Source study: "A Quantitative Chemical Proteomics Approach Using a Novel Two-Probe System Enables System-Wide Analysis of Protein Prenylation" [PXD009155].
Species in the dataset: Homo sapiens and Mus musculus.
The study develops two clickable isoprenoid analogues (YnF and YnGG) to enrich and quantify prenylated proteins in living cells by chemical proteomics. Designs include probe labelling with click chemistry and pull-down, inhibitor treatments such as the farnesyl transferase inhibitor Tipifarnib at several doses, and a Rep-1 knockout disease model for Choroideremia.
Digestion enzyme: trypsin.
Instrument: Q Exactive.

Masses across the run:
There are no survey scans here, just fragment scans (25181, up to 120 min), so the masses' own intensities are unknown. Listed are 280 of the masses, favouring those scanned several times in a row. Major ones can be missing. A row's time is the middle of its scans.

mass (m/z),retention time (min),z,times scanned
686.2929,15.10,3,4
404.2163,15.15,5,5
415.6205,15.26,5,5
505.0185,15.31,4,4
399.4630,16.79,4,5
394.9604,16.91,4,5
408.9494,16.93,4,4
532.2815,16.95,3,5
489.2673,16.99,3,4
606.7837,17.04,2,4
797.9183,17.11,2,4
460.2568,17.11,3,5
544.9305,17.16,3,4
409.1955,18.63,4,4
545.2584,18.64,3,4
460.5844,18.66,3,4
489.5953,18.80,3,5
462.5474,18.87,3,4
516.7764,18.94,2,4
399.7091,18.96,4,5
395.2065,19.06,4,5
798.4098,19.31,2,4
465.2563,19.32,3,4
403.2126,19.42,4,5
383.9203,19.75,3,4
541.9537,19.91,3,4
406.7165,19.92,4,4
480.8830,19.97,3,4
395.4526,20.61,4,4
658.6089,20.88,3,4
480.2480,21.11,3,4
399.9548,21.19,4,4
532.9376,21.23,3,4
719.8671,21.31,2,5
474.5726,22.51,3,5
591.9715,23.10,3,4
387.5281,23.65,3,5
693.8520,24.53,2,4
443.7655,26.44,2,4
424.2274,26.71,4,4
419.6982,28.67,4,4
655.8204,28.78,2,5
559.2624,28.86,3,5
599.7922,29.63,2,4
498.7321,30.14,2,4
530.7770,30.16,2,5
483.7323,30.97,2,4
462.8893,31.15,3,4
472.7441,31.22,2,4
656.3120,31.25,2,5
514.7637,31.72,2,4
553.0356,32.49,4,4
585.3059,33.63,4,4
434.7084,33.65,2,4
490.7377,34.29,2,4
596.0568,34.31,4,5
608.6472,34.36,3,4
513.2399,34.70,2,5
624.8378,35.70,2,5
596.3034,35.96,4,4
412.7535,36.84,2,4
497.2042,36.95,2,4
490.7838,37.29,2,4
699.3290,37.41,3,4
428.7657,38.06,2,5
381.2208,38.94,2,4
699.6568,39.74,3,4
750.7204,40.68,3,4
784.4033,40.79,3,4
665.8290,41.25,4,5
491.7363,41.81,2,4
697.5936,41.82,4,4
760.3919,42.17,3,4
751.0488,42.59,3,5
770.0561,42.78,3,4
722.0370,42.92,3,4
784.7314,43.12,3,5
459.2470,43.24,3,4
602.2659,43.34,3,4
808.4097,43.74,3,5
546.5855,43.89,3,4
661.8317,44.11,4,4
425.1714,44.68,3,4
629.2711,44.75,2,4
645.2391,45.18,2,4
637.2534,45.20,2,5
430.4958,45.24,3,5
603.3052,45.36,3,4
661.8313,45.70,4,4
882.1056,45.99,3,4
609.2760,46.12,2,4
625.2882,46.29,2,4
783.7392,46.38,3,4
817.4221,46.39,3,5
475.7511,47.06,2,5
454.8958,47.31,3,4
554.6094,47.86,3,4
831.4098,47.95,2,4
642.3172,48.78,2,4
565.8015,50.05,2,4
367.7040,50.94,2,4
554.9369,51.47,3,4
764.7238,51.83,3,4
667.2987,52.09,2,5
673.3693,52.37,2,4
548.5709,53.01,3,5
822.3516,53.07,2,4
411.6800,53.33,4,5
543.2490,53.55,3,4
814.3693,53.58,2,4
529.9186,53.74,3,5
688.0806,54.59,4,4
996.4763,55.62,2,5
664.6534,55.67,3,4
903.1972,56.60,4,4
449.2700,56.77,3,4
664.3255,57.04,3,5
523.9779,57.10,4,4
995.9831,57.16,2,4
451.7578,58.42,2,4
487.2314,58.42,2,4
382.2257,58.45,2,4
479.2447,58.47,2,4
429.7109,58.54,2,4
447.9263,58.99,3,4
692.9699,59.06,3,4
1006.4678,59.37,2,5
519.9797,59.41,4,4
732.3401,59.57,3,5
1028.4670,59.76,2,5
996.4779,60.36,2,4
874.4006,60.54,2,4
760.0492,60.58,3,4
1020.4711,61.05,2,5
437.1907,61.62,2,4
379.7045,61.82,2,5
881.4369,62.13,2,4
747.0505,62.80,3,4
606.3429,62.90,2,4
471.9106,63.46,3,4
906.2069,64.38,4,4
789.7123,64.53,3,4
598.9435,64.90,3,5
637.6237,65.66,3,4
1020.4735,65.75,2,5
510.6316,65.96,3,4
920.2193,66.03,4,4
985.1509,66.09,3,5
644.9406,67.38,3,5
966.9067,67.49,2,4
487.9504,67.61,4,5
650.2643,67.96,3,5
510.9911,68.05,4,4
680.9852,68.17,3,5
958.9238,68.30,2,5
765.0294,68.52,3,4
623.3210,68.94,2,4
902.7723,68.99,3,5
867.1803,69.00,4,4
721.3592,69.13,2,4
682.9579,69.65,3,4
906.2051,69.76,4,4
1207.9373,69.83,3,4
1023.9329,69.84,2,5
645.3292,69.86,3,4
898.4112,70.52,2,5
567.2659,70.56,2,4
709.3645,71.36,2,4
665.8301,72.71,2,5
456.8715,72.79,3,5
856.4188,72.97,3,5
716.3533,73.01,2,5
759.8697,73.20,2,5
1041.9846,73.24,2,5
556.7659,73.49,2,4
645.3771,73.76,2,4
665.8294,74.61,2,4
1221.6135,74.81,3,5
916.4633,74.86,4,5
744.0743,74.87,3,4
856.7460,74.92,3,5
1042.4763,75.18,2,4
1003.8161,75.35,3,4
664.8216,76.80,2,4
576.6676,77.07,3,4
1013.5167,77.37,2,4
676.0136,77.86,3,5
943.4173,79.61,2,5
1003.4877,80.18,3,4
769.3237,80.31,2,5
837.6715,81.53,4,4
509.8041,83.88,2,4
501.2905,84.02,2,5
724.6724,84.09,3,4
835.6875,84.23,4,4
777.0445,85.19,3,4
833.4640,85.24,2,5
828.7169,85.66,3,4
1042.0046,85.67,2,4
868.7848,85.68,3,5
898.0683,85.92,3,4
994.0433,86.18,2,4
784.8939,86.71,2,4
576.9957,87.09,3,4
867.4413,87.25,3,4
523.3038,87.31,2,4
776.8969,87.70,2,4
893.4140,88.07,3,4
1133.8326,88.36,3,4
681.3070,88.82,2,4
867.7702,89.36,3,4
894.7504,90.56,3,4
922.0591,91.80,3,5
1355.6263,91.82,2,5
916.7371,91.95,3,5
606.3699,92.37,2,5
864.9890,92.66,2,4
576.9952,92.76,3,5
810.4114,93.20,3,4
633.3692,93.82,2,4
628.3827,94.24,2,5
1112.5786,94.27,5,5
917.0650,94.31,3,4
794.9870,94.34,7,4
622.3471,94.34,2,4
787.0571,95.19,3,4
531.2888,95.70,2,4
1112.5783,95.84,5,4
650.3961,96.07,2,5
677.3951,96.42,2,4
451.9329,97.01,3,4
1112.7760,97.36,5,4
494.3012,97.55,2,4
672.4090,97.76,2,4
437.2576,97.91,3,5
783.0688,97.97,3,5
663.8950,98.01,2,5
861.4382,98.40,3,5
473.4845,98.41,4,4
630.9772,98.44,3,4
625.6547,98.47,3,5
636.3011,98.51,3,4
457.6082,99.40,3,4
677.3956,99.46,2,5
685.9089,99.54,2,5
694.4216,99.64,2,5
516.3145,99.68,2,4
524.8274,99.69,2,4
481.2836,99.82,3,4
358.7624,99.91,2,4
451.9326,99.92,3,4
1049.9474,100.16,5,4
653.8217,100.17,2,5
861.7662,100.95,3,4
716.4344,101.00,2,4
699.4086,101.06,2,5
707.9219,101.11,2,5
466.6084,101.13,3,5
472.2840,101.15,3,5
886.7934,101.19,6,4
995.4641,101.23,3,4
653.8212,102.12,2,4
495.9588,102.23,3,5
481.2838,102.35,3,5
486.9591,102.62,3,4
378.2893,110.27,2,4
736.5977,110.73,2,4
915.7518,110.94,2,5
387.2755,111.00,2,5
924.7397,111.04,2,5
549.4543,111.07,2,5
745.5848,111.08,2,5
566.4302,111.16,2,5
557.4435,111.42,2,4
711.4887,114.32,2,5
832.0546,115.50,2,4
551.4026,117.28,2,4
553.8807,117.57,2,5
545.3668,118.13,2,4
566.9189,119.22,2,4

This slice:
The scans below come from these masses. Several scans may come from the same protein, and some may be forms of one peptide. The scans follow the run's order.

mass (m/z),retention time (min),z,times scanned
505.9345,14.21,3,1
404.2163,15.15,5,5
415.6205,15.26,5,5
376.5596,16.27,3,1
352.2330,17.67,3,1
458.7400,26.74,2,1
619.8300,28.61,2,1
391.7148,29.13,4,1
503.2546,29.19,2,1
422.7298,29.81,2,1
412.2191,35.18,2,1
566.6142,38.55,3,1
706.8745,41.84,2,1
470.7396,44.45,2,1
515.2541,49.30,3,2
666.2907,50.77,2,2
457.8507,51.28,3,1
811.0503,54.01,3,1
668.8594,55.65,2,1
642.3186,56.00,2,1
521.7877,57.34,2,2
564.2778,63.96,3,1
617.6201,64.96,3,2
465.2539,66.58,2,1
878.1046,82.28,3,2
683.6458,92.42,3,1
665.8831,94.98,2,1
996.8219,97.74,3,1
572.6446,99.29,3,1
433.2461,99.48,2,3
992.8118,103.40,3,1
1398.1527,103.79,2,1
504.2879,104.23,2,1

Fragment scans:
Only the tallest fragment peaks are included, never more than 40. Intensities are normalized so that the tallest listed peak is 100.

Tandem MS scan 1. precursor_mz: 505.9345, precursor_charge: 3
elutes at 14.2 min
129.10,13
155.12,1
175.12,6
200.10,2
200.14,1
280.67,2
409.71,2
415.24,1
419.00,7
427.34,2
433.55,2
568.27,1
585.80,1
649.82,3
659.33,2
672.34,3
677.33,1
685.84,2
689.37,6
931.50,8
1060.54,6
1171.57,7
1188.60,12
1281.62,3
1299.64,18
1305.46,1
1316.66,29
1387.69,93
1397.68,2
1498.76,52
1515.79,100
Rank 1: KAQQELEEQTRR (very high)
Protein: Moesin (MSN, P26038)
Fragment annotation:
175.12	y1
200.10	internal AQ
200.14	b2
280.67	y4^2+
409.71	y6^2+
415.24	y3-NH3
568.27	b5-NH3
585.80	y9-H2O^2+
649.82	y10-H2O^2+
672.34	y5-NH3
685.84	y11-NH3^2+
689.37	y5
931.50	y7
1060.54	y8
1171.57	y9-NH3
1188.60	y9
1299.64	y10-NH3
1316.66	y10
1387.69	y11
1515.79	precursor

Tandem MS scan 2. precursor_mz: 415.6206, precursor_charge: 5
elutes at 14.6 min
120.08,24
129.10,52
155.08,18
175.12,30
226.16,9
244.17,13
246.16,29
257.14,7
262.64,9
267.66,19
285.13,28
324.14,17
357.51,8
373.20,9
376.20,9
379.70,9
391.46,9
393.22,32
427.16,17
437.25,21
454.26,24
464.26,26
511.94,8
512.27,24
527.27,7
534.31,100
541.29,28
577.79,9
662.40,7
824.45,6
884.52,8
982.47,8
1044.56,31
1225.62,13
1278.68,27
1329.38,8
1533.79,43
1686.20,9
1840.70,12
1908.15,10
Rank 1: HFGKAPGTPHSH[Carbamidomethyl]TKPYVR (moderate)
Protein: Large ribosomal subunit protein eL18 (RPL18, Q07020), if the peptide is right
Fragment annotation:
120.08	immonium F
155.08	internal PG
175.12	y1
226.16	internal KP
257.14	a2
262.64	b5-NH3^2+
267.66	y4^2+
285.13	b2
324.14	b3-H2O
373.20	b11^3+
437.25	y3
511.94	y13^3+
534.31	y4
541.29	b5
662.40	y5
1044.56	y8
1278.68	y10
1533.79	y13

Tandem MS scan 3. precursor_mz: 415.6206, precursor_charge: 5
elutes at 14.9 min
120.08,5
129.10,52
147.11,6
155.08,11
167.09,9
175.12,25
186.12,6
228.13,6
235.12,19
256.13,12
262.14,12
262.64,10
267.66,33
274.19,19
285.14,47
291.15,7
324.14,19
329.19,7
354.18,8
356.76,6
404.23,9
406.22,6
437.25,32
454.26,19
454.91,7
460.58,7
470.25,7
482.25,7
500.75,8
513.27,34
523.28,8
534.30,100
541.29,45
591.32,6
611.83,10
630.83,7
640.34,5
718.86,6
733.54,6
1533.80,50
Rank 1: HFGKAPGTPHSH[Carbamidomethyl]TKPYVR (very low) or HFGKAPGTPH[Carbamidomethyl]SHTKPYVR (very low) or HFGKAPGTPHSHTK[Carbamidomethyl]PYVR (very low)
Protein: Large ribosomal subunit protein eL18 (RPL18, Q07020), if the peptide is right
Fragment annotation, assuming the first:
120.08	immonium F
155.08	internal PG
175.12	y1
186.12	internal GK
235.12	internal PH
256.13	internal PGT
262.14	b5-H2O^2+
262.64	b5-NH3^2+
267.66	y4^2+
274.19	y2
285.14	b2
324.14	b3-H2O
404.23	internal FGKA
437.25	y3
460.58	y11^3+
470.25	b4
523.28	b5-H2O
534.30	y4
541.29	b5
591.32	y9^2+
630.83	y10-H2O^2+
1533.80	y13

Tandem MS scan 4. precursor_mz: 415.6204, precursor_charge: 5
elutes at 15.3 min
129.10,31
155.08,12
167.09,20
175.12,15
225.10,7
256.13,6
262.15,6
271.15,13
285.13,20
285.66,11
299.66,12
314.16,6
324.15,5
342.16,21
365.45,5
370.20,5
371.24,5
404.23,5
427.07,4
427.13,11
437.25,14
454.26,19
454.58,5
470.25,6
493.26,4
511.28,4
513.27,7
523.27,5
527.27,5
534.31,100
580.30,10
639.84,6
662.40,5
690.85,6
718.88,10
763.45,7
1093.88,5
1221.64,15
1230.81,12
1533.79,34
Rank 1: HFGKAPGTPHSH[Carbamidomethyl]TKPYVR (very low) or HFGKAPGTPH[Carbamidomethyl]SHTKPYVR (very low)
Protein: Large ribosomal subunit protein eL18 (RPL18, Q07020), if the peptide is right
Fragment annotation, assuming the first:
155.08	internal PG
175.12	y1
225.10	internal HS
256.13	internal PGT
262.15	b5-H2O^2+
271.15	b5^2+
285.13	b2
314.16	a3
324.15	b3-H2O
342.16	b3
404.23	internal FGKA
437.25	y3
470.25	b4
523.27	b5-H2O
534.31	y4
639.84	y10^2+
662.40	y5
718.88	y12^2+
763.45	y6
1533.79	y13

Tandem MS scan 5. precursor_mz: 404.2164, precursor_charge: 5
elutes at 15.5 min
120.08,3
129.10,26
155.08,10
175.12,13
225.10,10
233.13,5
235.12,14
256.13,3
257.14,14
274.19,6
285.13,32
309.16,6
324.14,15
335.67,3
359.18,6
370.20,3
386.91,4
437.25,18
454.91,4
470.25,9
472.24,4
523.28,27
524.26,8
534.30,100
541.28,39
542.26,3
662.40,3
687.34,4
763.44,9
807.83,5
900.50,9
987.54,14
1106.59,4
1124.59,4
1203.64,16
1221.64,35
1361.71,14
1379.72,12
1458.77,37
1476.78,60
Rank 1: HFGKAPGTPHSHTKPYVR (very high)
Protein: Large ribosomal subunit protein eL18 (RPL18, Q07020)
Fragment annotation:
120.08	immonium F
155.08	internal PG
175.12	y1
225.10	internal HS
235.12	internal PH
256.13	internal PGT
257.14	a2
274.19	y2
285.13	b2
324.14	b3-H2O
437.25	y3
470.25	b4
523.28	b5-H2O
524.26	b5-NH3
534.30	y4
541.28	b5
662.40	y5
763.44	y6
900.50	y7
987.54	y8
1106.59	y9-H2O
1124.59	y9
1203.64	y10-H2O
1221.64	y10
1361.71	y12-H2O
1379.72	y12
1458.77	y13-H2O
1476.78	y13

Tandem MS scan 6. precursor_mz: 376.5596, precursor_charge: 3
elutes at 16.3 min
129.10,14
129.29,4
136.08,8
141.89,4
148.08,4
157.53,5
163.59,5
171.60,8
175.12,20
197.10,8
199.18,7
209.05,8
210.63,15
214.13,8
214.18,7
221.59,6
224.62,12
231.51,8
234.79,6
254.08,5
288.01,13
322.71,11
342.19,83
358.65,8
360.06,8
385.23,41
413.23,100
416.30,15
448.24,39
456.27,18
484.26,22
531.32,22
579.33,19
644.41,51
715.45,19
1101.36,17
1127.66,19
Rank 1: RGQAALDRLK (very high)
Protein: Large ribosomal subunit protein uL13 (RPL13A, P40429)
Fragment annotation:
129.10	y1-H2O
171.60	b3^2+
197.10	b2-NH3
214.13	b2
322.71	y5^2+
342.19	b3
385.23	y7-NH3^2+
413.23	b4
416.30	y3
456.27	a5
484.26	b5
531.32	y4
644.41	y5
715.45	y6
1127.66	precursor

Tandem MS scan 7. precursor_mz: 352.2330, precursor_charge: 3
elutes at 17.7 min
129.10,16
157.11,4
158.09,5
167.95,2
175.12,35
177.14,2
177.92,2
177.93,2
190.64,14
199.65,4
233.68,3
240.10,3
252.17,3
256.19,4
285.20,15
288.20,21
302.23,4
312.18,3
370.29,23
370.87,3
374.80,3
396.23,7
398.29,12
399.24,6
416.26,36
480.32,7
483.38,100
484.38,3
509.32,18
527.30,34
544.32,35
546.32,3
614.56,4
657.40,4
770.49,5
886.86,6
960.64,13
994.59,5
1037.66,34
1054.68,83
Rank 1: RKLLQQIR (very high)
Protein: Uncharacterized protein C11orf98 (C11orf98, E9PRG8) (or a close relative)
Fragment annotation:
157.11	y1-H2O
158.09	y1-NH3
175.12	y1
190.64	b3-H2O^2+
199.65	b3^2+
256.19	b4^2+
285.20	b2
288.20	y2
370.29	a3
398.29	b3
399.24	y3-NH3
416.26	y3
527.30	y4-NH3
544.32	y4
657.40	y5
770.49	y6
1054.68	precursor

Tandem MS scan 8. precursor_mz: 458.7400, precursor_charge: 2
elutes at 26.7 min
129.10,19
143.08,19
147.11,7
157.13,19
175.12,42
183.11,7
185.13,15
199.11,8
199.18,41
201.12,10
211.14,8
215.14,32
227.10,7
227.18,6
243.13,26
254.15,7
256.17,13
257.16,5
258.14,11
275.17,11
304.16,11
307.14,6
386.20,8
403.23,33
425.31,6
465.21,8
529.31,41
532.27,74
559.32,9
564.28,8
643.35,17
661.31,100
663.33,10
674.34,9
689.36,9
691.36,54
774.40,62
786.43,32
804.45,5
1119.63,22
Rank 1: AALEEVER (very high)
Protein: Plectin (PLEC, Q15149)
Fragment annotation:
143.08	b2
157.13	internal AL-CO
175.12	y1
185.13	internal AL
215.14	internal LE-CO
243.13	internal LE
256.17	b3
304.16	y2
386.20	y3-NH3
403.23	y3
532.27	y4
661.31	y5
774.40	y6

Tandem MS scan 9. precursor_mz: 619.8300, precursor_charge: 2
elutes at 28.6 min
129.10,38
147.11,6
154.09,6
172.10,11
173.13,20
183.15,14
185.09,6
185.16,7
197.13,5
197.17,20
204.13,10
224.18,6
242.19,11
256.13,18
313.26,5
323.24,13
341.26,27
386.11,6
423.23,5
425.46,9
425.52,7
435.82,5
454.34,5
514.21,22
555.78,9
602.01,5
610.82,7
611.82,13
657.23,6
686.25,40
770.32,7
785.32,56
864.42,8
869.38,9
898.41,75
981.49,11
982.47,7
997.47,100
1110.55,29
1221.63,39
Rank 1: KLVIVGDGAC[Carbamidomethyl]GK and a sodium ion in place of a proton (+21.982 Da), position not fixed by the fragments (high)
Protein: Transforming protein RhoA (RHOA, P61586) (or a close relative)
Fragment annotation:
147.11	y1
204.13	y2
224.18	b2-H2O
242.19	b2
313.26	a3
323.24	b3-H2O
341.26	b3
454.34	b4
555.78	y11^2+
610.82	precursor-H2O^2+
686.25	y7
785.32	y8
898.41	y9
997.47	y10
1110.55	y11

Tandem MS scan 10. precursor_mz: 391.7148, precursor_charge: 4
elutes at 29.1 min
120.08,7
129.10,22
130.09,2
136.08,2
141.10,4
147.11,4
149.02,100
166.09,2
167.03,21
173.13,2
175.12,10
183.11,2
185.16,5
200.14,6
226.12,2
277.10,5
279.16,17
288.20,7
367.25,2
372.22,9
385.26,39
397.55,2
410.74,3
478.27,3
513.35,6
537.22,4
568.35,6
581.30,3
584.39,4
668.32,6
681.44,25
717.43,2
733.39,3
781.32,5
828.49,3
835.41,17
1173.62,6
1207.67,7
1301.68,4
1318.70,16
Rank 1: NLENHQFPAKPLR (very high)
Protein: Palmitoyltransferase ZDHHC2 (ZDHHC2, Q9UIJ5)
Fragment annotation:
175.12	y1
200.14	a2
288.20	y2
367.25	y3-H2O
385.26	y3
513.35	y4
581.30	b10-H2O^2+
584.39	y5
681.44	y6
1207.67	y10
1318.70	y11-H2O

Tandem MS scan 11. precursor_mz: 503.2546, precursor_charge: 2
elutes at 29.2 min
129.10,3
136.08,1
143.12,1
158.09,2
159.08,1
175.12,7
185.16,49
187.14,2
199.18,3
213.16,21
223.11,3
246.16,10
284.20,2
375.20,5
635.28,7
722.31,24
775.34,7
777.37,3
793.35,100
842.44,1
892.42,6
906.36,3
Rank 1: LVASMEEAR (very high)
Protein: Plectin (PLEC, Q15149)
Fragment annotation:
158.09	y1-NH3
159.08	internal AS
175.12	y1
185.16	a2
213.16	b2
246.16	y2
284.20	b3
375.20	y3
635.28	y5
722.31	y6
775.34	y7-H2O
793.35	y7
892.42	y8

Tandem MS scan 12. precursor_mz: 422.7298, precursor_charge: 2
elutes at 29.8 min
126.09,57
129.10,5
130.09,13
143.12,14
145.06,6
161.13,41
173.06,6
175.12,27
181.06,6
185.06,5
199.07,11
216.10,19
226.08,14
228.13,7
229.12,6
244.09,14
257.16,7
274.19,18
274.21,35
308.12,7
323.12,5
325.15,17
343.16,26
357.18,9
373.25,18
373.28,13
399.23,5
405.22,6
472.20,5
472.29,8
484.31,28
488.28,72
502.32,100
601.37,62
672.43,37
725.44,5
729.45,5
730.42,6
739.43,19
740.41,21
Rank 1: NEIDVVR (very high)
Protein: Tumor necrosis factor receptor superfamily member 10A (TNFRSF10A, O00220)
Fragment annotation:
175.12	y1
216.10	a2
226.08	b2-H2O
244.09	b2
257.16	y2-NH3
274.19	y2
357.18	b3
373.25	y3
472.20	b4
488.28	y4
601.37	y5

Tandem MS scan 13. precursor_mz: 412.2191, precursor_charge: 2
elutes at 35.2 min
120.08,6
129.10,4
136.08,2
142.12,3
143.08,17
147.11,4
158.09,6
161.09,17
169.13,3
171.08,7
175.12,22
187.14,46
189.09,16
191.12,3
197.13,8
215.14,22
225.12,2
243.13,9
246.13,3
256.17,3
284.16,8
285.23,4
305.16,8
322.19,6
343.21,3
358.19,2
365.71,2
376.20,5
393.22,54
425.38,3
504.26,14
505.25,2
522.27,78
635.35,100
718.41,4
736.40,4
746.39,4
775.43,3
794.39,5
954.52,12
Rank 1: STLEAFR (very high)
Protein: Palmitoyltransferase ZDHHC2 (ZDHHC2, Q9UIJ5)
Fragment annotation:
120.08	immonium F
158.09	y1-NH3
161.09	a2
171.08	b2-H2O
175.12	y1
187.14	internal TL-CO
189.09	b2
197.13	internal TL-H2O
215.14	internal TL
225.12	internal LE-H2O
243.13	internal LE
284.16	b3-H2O
305.16	y2-NH3
322.19	y2
376.20	y3-NH3
393.22	y3
504.26	y4-H2O
522.27	y4
635.35	y5
736.40	y6

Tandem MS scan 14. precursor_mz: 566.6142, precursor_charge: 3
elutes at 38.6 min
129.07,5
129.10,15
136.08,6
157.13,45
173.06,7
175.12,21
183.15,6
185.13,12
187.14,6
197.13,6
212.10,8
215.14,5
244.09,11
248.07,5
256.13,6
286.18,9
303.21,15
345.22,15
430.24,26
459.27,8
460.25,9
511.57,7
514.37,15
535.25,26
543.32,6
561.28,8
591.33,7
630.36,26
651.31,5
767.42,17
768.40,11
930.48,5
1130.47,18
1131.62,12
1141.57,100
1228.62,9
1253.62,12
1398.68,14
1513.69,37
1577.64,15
Rank 1: ALN[Deamidated]GAEPNYHSLPSAR (high)
Protein: Ragulator complex protein LAMTOR1 (LAMTOR1, Q6IAA8)
Fragment annotation:
129.07	internal GA
136.08	immonium Y
157.13	a2
173.06	internal N[Deamidated]G
175.12	y1
185.13	b2
212.10	internal PN
244.09	internal N[Deamidated]GA
256.13	internal PSA
430.24	y4
543.32	y5
630.36	y6
767.42	y7
930.48	y8
1141.57	y10
1398.68	y13
1513.69	y14

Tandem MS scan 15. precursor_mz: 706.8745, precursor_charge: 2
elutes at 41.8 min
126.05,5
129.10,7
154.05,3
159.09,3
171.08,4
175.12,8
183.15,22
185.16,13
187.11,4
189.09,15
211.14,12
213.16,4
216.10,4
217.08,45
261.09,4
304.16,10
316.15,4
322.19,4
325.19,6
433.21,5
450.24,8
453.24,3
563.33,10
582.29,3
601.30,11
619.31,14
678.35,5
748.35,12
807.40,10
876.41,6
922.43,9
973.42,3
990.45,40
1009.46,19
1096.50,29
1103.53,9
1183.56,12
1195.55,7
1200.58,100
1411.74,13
Rank 1: LVPLNQESVEER (very high)
Protein: Nuclear pore complex protein Nup93 (NUP93, Q8N1F7)
Fragment annotation:
175.12	y1
183.15	internal PL-CO
185.16	a2
187.11	internal SV
189.09	internal ES-CO
211.14	internal PL
213.16	b2
217.08	internal ES
304.16	y2
316.15	internal ESV
325.19	internal PLN
433.21	y3
453.24	internal PLNQ
582.29	internal PLNQE
601.30	y5-H2O
619.31	y5
748.35	y6
876.41	y7
973.42	y8-NH3
990.45	y8
1103.53	y9
1183.56	y10-NH3
1200.58	y10

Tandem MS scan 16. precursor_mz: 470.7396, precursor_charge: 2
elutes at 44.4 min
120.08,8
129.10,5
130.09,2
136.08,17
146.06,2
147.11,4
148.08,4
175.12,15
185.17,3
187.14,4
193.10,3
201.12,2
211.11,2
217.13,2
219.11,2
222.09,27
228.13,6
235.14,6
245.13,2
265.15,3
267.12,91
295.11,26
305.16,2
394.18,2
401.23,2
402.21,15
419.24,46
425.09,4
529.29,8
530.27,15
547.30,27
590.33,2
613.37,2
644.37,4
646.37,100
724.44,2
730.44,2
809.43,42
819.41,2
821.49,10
Rank 1: MYVQPFR (very high)
Protein: Ras-related protein Rab-39A (RAB39A, Q14964)
Fragment annotation:
120.08	immonium F
136.08	immonium Y
175.12	y1
217.13	internal PF-CO
228.13	internal VQ
245.13	internal PF
267.12	a2
295.11	b2
305.16	y2-NH3
394.18	b3
402.21	y3-NH3
419.24	y3
529.29	y4-H2O
530.27	y4-NH3
547.30	y4
646.37	y5
809.43	y6

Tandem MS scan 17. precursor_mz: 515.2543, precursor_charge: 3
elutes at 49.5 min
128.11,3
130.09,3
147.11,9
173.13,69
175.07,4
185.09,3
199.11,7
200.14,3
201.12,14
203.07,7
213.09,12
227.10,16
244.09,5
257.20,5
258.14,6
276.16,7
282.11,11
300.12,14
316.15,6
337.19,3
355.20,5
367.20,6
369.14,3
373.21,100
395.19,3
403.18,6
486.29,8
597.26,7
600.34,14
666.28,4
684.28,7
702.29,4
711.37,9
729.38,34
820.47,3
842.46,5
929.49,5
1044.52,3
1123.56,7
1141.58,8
Rank 1: SIDSPDSLENIPEK (very high)
Protein: Transforming protein RhoA (RHOA, P61586) (or a close relative)
Fragment annotation:
130.09	y1-NH3
147.11	y1
173.13	a2
175.07	internal DS-CO
185.09	internal SP
199.11	internal PE-CO
201.12	b2
203.07	internal DS
213.09	internal PD
227.10	internal PE
244.09	internal EN
258.14	y2-H2O
276.16	y2
282.11	internal DSP-H2O
300.12	internal DSP
316.15	b3
355.20	y3-H2O
373.21	y3
403.18	b4
486.29	y4
597.26	b6-H2O
600.34	y5
684.28	b7-H2O
702.29	b7
711.37	y6-H2O
729.38	y6
842.46	y7
929.49	y8
1044.52	y9
1123.56	y10-H2O
1141.58	y10

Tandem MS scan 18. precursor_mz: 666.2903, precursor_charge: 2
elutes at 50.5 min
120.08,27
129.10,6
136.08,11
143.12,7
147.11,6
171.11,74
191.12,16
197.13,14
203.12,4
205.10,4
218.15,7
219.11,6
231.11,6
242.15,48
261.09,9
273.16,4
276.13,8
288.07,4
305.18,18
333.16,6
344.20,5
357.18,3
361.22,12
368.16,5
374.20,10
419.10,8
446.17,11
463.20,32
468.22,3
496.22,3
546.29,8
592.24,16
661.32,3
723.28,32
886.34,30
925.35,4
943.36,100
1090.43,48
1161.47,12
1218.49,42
Rank 1: IGAFGYM[Oxidation]E[Dehydrated]C[Carbamidomethyl]SAK (moderate) or IGAFGYM[Oxidation]EC[Carbamidomethyl]S[Dehydrated]AK (very low)
Protein: Transforming protein RhoA (RHOA, P61586)
Fragment annotation, assuming the first:
129.10	y1-H2O
136.08	immonium Y
143.12	a2
147.11	y1
171.11	b2
191.12	internal AF-CO
205.10	internal FG
218.15	y2
219.11	internal AF
242.15	b3
276.13	internal GAF
305.18	y3
333.16	internal GAFG
368.16	internal FGY
419.10	internal M[Oxidation]E[Dehydrated]C[Carbamidomethyl]
723.28	y6
886.34	y7
925.35	y8-H2O
943.36	y8
1090.43	y9
1161.47	y10
1218.49	y11

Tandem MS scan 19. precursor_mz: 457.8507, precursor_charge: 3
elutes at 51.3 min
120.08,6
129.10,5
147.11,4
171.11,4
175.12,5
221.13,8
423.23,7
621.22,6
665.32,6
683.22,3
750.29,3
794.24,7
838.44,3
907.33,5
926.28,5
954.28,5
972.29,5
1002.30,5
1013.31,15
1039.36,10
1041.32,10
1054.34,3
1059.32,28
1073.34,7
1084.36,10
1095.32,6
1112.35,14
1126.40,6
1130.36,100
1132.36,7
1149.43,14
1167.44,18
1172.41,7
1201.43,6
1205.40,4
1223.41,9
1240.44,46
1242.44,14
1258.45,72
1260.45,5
Rank 1: no confident match

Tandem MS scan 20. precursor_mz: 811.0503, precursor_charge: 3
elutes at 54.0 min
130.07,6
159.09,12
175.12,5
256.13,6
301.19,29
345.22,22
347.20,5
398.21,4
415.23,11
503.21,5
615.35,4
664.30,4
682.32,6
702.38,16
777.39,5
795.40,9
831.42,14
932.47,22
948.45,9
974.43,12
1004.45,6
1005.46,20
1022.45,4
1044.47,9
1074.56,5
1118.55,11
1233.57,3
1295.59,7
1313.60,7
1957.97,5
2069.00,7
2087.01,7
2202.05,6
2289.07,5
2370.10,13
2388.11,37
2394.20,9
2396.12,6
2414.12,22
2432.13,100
Rank 1: ESQSHLLTDSQSWTESSINPGK (high)
Protein: Palmitoyltransferase ZDHHC2 (ZDHHC2, Q9UIJ5)
Fragment annotation:
159.09	immonium W
301.19	y3
398.21	b7^2+
415.23	y4
615.35	y6
664.30	b6-H2O
682.32	b6
702.38	y7
777.39	b7-H2O
795.40	b7
831.42	y8
932.47	y9
1118.55	y10
1295.59	b12-H2O
1313.60	b12
2069.00	y19-H2O
2087.01	y19

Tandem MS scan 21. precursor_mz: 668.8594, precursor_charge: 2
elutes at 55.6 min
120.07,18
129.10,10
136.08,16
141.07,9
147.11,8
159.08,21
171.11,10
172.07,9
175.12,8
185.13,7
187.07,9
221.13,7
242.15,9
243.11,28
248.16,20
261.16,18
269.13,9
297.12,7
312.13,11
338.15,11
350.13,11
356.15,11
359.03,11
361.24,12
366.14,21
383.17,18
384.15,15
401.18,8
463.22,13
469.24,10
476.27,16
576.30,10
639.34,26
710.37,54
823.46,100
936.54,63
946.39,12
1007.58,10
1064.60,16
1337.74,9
Rank 1: SANGAILAYDITK (very high)
Protein: Ras-related protein Rab-43 (RAB43, Q86YS6)
Fragment annotation:
129.10	y1-H2O
136.08	immonium Y
141.07	b2-H2O
147.11	y1
159.08	b2
172.07	internal NG
185.13	internal AI
242.15	internal GAI
243.11	internal ANG
248.16	y2
312.13	b4-H2O
350.13	internal AYD
361.24	y3
383.17	b5-H2O
384.15	b5-NH3
401.18	b5
463.22	internal LAYD
476.27	y4
639.34	y5
710.37	y6
823.46	y7
936.54	y8
1007.58	y9
1064.60	y10

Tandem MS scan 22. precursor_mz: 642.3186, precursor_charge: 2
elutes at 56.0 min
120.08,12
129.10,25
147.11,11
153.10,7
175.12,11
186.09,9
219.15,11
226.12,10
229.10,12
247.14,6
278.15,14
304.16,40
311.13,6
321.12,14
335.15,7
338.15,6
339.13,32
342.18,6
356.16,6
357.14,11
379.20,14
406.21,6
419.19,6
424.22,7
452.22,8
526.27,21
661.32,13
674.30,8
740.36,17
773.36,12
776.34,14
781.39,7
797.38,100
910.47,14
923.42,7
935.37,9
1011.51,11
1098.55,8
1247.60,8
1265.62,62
Rank 1: QGSTIGVDFTMK (very high)
Protein: Ras-related protein Rab-43 (RAB43, Q86YS6)
Fragment annotation:
129.10	y1-H2O
147.11	y1
186.09	b2
278.15	y2
356.16	b4-H2O
357.14	b4-NH3
379.20	y3
419.19	internal GVDF
526.27	y4
740.36	y6
797.38	y7
910.47	y8
1011.51	y9
1098.55	y10

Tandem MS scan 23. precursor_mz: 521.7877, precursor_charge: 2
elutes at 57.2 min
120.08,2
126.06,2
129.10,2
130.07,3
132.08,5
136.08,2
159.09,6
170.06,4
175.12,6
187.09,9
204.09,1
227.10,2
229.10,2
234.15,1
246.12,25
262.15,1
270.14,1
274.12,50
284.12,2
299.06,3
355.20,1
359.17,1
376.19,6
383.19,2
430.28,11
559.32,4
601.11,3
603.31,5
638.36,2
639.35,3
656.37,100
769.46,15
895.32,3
Rank 1: SWIPEGVVR (very high)
Protein: Ras-related protein Rab-27A (RAB27A, P51159)
Fragment annotation:
159.09	immonium W
175.12	y1
227.10	internal PE
246.12	a2
274.12	b2
284.12	internal PEG
383.19	internal PEGV
430.28	y4
559.32	y5
638.36	y6-H2O
639.35	y6-NH3
656.37	y6
769.46	y7

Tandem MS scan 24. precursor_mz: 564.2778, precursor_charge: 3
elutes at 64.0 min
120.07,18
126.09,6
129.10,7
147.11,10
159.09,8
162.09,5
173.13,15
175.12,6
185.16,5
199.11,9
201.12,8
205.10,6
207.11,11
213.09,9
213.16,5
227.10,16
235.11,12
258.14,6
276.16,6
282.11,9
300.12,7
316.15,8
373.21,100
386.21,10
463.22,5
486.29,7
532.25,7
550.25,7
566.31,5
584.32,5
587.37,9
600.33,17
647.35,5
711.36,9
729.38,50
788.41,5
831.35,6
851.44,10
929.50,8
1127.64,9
Compared with scan 17, the neutral mass is about 147.07 Da heavier. The peaks in common include scan 17's y1, y2, y3, y4, y5, y6 and y8. Moved by the same mass: that scan's b3 to 463.22 (b4 here), b4 to 550.25 (b5 here).
Rank 1: FSIDSPDSLENIPEK (very high)
Protein: Transforming protein RhoA (RHOA, P61586) (or a close relative)
Fragment annotation:
129.10	y1-H2O
147.11	y1
173.13	internal SI-CO
199.11	internal PE-CO
201.12	internal SI
207.11	a2
213.09	internal PD
227.10	internal PE
235.11	b2
258.14	y2-H2O
276.16	y2
282.11	internal DSP-H2O
300.12	internal DSP
316.15	internal SID
373.21	y3
463.22	b4
486.29	y4
532.25	b5-H2O
550.25	b5
600.33	y5
711.36	y6-H2O
729.38	y6
831.35	b8-H2O
929.50	y8

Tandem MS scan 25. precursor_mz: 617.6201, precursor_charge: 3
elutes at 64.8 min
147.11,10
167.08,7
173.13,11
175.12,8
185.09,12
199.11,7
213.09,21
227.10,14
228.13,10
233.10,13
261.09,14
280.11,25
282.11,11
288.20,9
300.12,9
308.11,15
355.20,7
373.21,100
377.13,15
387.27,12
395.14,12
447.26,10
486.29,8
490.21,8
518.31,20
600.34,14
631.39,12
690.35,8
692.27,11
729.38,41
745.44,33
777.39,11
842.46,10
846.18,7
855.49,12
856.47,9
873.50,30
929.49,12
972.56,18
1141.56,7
Relative to scan 24, this peptide measures about 160.03 Da heavier. The peaks in common include that scan's y1, y3, y4, y5, y6 and y8. Moved by the same mass: that scan's b2 to 395.14 (b3 here).
Rank 1: C[Carbamidomethyl]FSIDSPDSLENIPEK (very high)
Protein: Transforming protein RhoA (RHOA, P61586) (or a close relative)
Fragment annotation:
147.11	y1
167.08	internal SP-H2O
185.09	internal SP
199.11	internal PE-CO
213.09	internal PD
227.10	internal PE
228.13	internal NI
280.11	a2
282.11	internal DSP-H2O
300.12	internal DSP
308.11	b2
355.20	y3-H2O
373.21	y3
377.13	b3-H2O
395.14	b3
486.29	y4
490.21	b4-H2O
600.34	y5
692.27	b6-H2O
729.38	y6
842.46	y7
929.49	y8
1141.56	y10

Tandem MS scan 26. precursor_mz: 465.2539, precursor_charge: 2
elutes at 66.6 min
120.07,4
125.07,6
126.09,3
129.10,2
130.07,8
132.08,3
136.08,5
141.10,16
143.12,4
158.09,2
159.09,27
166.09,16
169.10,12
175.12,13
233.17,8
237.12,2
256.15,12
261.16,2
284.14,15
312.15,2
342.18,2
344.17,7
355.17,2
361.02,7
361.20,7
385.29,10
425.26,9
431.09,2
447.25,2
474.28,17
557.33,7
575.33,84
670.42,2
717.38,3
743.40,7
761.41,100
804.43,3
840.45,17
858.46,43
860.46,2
Rank 1: APWTLWR (very high)
Protein: Palmitoyltransferase ZDHHC20 (ZDHHC20, Q5W0Z9)
Fragment annotation:
141.10	a2
158.09	y1-NH3
159.09	immonium W
169.10	b2
175.12	y1
256.15	internal PW-CO
284.14	internal PW
344.17	y2-NH3
355.17	b3
361.20	y2
474.28	y3
575.33	y4
743.40	y5-H2O
761.41	y5
840.45	y6-H2O
858.46	y6

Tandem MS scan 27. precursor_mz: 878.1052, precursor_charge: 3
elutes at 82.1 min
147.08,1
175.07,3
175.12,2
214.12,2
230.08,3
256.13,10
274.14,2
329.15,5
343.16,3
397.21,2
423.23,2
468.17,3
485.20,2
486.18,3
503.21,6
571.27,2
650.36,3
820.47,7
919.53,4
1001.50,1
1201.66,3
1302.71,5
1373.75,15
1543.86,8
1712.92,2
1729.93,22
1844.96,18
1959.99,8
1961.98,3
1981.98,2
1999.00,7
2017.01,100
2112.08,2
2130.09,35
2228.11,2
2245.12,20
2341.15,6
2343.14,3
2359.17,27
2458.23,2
Rank 1: SSVEVRM[Oxidation]EFVRQ[Ammonia-loss]ALAYLEQSYK (very low)
Protein: Nuclear pore complex protein Nup93 (NUP93, Q8N1F7), if the peptide is right
Fragment annotation:
147.08	a2
175.07	b2
256.13	b3-H2O
274.14	b3
397.21	y3
1001.50	y8
1961.98	b17-NH3
2341.15	y19-H2O
2359.17	y19
2458.23	y20

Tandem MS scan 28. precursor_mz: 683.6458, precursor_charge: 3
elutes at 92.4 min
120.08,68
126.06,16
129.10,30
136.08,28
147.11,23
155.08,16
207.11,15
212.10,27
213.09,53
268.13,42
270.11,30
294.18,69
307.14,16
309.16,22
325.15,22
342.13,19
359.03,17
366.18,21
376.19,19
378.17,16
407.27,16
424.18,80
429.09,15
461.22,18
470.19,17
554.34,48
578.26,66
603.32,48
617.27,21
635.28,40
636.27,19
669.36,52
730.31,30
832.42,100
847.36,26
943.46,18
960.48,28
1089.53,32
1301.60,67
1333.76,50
Rank 1: [Acetyl]-AGPGPGPGDPDEQYDFLFK (very high)
Protein: Ras-related protein Rab-43 (RAB43, Q86YS6)
Fragment annotation:
129.10	y1-H2O
136.08	immonium Y
147.11	y1
155.08	internal GP
212.10	internal GPG
213.09	internal DP
268.13	b3
270.11	internal PGD
294.18	y2
307.14	b4-H2O
309.16	internal GPGP
325.15	b4
342.13	internal PDE
376.19	internal DFL
407.27	y3
424.18	internal PGPGD
461.22	b6-H2O
470.19	internal PDEQ
554.34	y4
669.36	y5
730.31	b9-H2O
832.42	y6
943.46	y7-NH3
960.48	y7
1089.53	y8
1301.60	y10

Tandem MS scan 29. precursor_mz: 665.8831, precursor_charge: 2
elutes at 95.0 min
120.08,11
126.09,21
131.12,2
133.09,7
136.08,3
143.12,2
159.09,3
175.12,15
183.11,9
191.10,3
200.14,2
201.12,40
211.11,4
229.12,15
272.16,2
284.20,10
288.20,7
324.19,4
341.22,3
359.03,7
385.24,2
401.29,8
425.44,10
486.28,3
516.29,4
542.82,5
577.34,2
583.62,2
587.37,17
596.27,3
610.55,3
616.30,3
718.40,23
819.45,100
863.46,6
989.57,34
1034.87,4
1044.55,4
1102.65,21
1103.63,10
Rank 1: no peptide assigned

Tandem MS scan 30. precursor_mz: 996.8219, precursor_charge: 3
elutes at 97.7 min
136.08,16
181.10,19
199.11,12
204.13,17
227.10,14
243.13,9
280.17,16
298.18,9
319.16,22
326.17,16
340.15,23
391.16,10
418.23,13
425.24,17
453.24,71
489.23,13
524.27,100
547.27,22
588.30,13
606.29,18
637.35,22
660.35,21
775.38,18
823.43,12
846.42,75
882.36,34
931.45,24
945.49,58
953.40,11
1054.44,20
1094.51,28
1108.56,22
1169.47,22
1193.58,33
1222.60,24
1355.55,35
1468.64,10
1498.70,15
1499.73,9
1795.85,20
Rank 1: SKDQFPEVYVPTVFENYVADIEVDGK (very high)
Protein: Transforming protein RhoA (RHOA, P61586)
Fragment annotation:
136.08	immonium Y
199.11	b2-NH3
204.13	y2
227.10	internal PE
243.13	internal IE
280.17	internal VPT-H2O
298.18	internal VPT
319.16	y3
326.17	internal PEV
391.16	internal DQF
418.23	y4
489.23	internal PEVY
547.27	y5
588.30	internal PEVYV
606.29	b5
660.35	y6
775.38	y7
846.42	y8
931.45	b8
945.49	y9
1094.51	b9
1108.56	y10
1193.58	b10
1222.60	y11
1498.70	y13

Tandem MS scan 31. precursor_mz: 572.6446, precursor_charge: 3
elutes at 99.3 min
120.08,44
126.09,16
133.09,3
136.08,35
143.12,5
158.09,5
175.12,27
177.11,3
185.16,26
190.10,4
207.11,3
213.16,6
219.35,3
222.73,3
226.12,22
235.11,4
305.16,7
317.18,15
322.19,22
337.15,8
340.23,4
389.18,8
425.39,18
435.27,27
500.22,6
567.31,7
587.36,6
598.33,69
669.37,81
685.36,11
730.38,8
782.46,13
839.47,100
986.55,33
Rank 1: VIEPQYFGLAYLFR (very high)
Protein: Leucine-rich PPR motif-containing protein, mitochondrial (LRPPRC, P42704)
Fragment annotation:
120.08	immonium F
136.08	immonium Y
158.09	y1-NH3
175.12	y1
185.16	a2
207.11	internal AY-CO
213.16	b2
226.12	internal PQ
235.11	internal AY
305.16	y2-NH3
322.19	y2
389.18	internal PQY
435.27	y3
567.31	b5
598.33	y4
669.37	y5
730.38	b6
782.46	y6
839.47	y7
986.55	y8

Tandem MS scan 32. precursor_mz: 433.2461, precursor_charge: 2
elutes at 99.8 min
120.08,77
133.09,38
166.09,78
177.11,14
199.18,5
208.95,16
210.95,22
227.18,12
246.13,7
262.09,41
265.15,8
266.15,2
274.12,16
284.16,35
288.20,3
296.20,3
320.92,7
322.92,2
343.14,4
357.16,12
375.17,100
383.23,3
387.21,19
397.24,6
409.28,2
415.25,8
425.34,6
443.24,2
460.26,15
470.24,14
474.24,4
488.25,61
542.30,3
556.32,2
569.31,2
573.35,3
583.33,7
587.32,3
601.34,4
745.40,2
Rank 1: TC[Carbamidomethyl]LLIVF (high)
Protein: Transforming protein RhoA (RHOA, P61586) (or a close relative)
Fragment annotation:
166.09	y1
199.18	internal LL-CO
227.18	internal LL
246.13	internal C[Carbamidomethyl]L-CO
262.09	b2
265.15	y2
274.12	internal C[Carbamidomethyl]L
357.16	b3-H2O
375.17	b3
387.21	internal C[Carbamidomethyl]LL
460.26	a4
470.24	b4-H2O
488.25	b4
573.35	a5
583.33	b5-H2O
601.34	b5

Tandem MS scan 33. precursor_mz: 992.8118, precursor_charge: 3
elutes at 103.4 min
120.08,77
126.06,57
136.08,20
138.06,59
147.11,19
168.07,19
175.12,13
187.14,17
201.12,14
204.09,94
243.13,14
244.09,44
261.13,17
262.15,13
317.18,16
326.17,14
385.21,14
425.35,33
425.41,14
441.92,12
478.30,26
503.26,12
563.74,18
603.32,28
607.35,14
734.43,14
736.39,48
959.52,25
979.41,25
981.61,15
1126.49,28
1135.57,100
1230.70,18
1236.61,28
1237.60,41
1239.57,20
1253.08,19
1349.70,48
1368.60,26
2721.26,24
Rank 1: FAQENELM[Oxidation]FLETSALTGENVEEAFLK (high)
Protein: Ras-related protein Rab-4B (RAB4B, P61018)
Fragment annotation:
120.08	immonium F
147.11	y1
478.30	y4
607.35	y5
736.39	y6
979.41	b8
1126.49	b9
1135.57	y10
1236.61	y11
1239.57	b10
1349.70	y12
1368.60	b11

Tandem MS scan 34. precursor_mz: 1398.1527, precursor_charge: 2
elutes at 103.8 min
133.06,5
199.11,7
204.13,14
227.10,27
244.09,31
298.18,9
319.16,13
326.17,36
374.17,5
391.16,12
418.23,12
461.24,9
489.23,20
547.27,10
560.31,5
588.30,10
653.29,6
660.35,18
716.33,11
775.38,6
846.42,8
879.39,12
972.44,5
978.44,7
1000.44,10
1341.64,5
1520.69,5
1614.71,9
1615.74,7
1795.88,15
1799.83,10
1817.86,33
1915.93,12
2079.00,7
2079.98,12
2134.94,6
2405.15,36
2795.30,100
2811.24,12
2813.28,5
Compared with scan 30, the neutral mass is about 193.15 Da lighter. Recurring here: scan 30's y2, y3, y4, y5, y6, y7 and y8.
Rank 1: DQFPEVYVPTVFENYVADIEVDGK with a sodium ion in place of a proton (+21.982 Da) (unlocalised) (high)
Protein: Transforming protein RhoA (RHOA, P61586)
Fragment annotation:
199.11	internal PT
204.13	y2
227.10	internal PE
244.09	b2
298.18	internal VPT
319.16	y3
326.17	internal PEV
374.17	internal FPE
391.16	b3
418.23	y4
461.24	internal YVPT
489.23	internal PEVY
547.27	y5
588.30	internal PEVYV
660.35	y6
716.33	b6
775.38	y7
846.42	y8
879.39	b7
1520.69	y13
1799.83	y16-H2O
1817.86	y16
2079.98	y18
2405.15	y21
2795.30	precursor

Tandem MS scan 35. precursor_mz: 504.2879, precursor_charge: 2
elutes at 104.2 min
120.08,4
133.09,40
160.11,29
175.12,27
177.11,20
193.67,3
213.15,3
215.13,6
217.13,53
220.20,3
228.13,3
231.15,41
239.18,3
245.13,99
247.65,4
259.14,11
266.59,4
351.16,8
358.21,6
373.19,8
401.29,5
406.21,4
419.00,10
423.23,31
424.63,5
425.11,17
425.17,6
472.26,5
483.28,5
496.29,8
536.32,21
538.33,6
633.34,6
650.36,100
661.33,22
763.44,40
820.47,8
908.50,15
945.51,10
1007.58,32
Rank 1: MILQFISR (high)
Protein: Dynamin-2 (DNM2, P50570)
Fragment annotation:
120.08	immonium F
175.12	y1
217.13	a2
245.13	b2
358.21	b3
633.34	b5
650.36	y5
763.44	y6

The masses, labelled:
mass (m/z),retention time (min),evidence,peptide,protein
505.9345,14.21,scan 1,KAQQELEEQTRR,MSN
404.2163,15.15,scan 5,HFGKAPGTPHSHTKPYVR,RPL18
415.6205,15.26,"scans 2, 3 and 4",HFGKAPGTPHSH[Carbamidomethyl]TKPYVR (uncertain),"RPL18, if the peptide is right"
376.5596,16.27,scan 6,RGQAALDRLK,RPL13A
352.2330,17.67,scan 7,RKLLQQIR,C11orf98 (or a close relative)
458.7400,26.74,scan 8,AALEEVER,PLEC
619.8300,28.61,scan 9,"KLVIVGDGAC[Carbamidomethyl]GK and a sodium ion in place of a proton (+21.982 Da), position not fixed by the fragments",RHOA (or a close relative)
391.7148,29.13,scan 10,NLENHQFPAKPLR,ZDHHC2
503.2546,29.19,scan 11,LVASMEEAR,PLEC
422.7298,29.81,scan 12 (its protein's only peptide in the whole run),NEIDVVR,TNFRSF10A (rests on one peptide)
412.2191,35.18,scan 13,STLEAFR,ZDHHC2
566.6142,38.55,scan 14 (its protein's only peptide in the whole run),ALN[Deamidated]GAEPNYHSLPSAR,LAMTOR1 (rests on one peptide)
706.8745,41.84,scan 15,LVPLNQESVEER,NUP93
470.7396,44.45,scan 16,MYVQPFR,RAB39A
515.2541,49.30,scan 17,SIDSPDSLENIPEK,RHOA (or a close relative)
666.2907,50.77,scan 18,IGAFGYM[Oxidation]E[Dehydrated]C[Carbamidomethyl]SAK (site uncertain),RHOA
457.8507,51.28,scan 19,unknown,-
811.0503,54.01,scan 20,ESQSHLLTDSQSWTESSINPGK,ZDHHC2
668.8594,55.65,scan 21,SANGAILAYDITK,RAB43
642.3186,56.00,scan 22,QGSTIGVDFTMK,RAB43
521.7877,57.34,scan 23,SWIPEGVVR,RAB27A
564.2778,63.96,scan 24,FSIDSPDSLENIPEK,RHOA (or a close relative)
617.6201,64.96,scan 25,C[Carbamidomethyl]FSIDSPDSLENIPEK,RHOA (or a close relative)
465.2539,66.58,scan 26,APWTLWR,ZDHHC20
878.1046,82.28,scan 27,SSVEVRM[Oxidation]EFVRQ[Ammonia-loss]ALAYLEQSYK (only a guess),"NUP93, if the peptide is right"
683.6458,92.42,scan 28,[Acetyl]-AGPGPGPGDPDEQYDFLFK,RAB43
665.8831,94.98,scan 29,unknown,-
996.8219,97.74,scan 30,SKDQFPEVYVPTVFENYVADIEVDGK,RHOA
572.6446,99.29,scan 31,VIEPQYFGLAYLFR,LRPPRC
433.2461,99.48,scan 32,TC[Carbamidomethyl]LLIVF,RHOA (or a close relative)
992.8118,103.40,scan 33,FAQENELM[Oxidation]FLETSALTGENVEEAFLK,RAB4B
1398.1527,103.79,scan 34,DQFPEVYVPTVFENYVADIEVDGK with a sodium ion in place of a proton (+21.982 Da); the site is not settled,RHOA
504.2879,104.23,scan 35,MILQFISR,DNM2

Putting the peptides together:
- Scans 8 and 11: 2 peptides of Plectin (PLEC, Q15149). These scans cover residues 2143-2150 and 2685-2693 of its 4684 residues.
- Scans 9, 17, 18, 24, 25, 30, 32 and 34: 8 peptides of Transforming protein RhoA (RHOA, P61586). These scans cover residues 7-51, 83-98 and 151-162 of its 193 residues. 5 of the peptides could also come from a close relative.
- Scans 10, 13 and 20: 3 peptides of Palmitoyltransferase ZDHHC2 (ZDHHC2, Q9UIJ5). These scans cover residues 241-247 and 317-351 of its 367 residues.
- Scans 21, 22 and 28: 3 peptides of Ras-related protein Rab-43 (RAB43, Q86YS6). These scans cover residues 2-20, 47-58 and 90-102 of its 212 residues.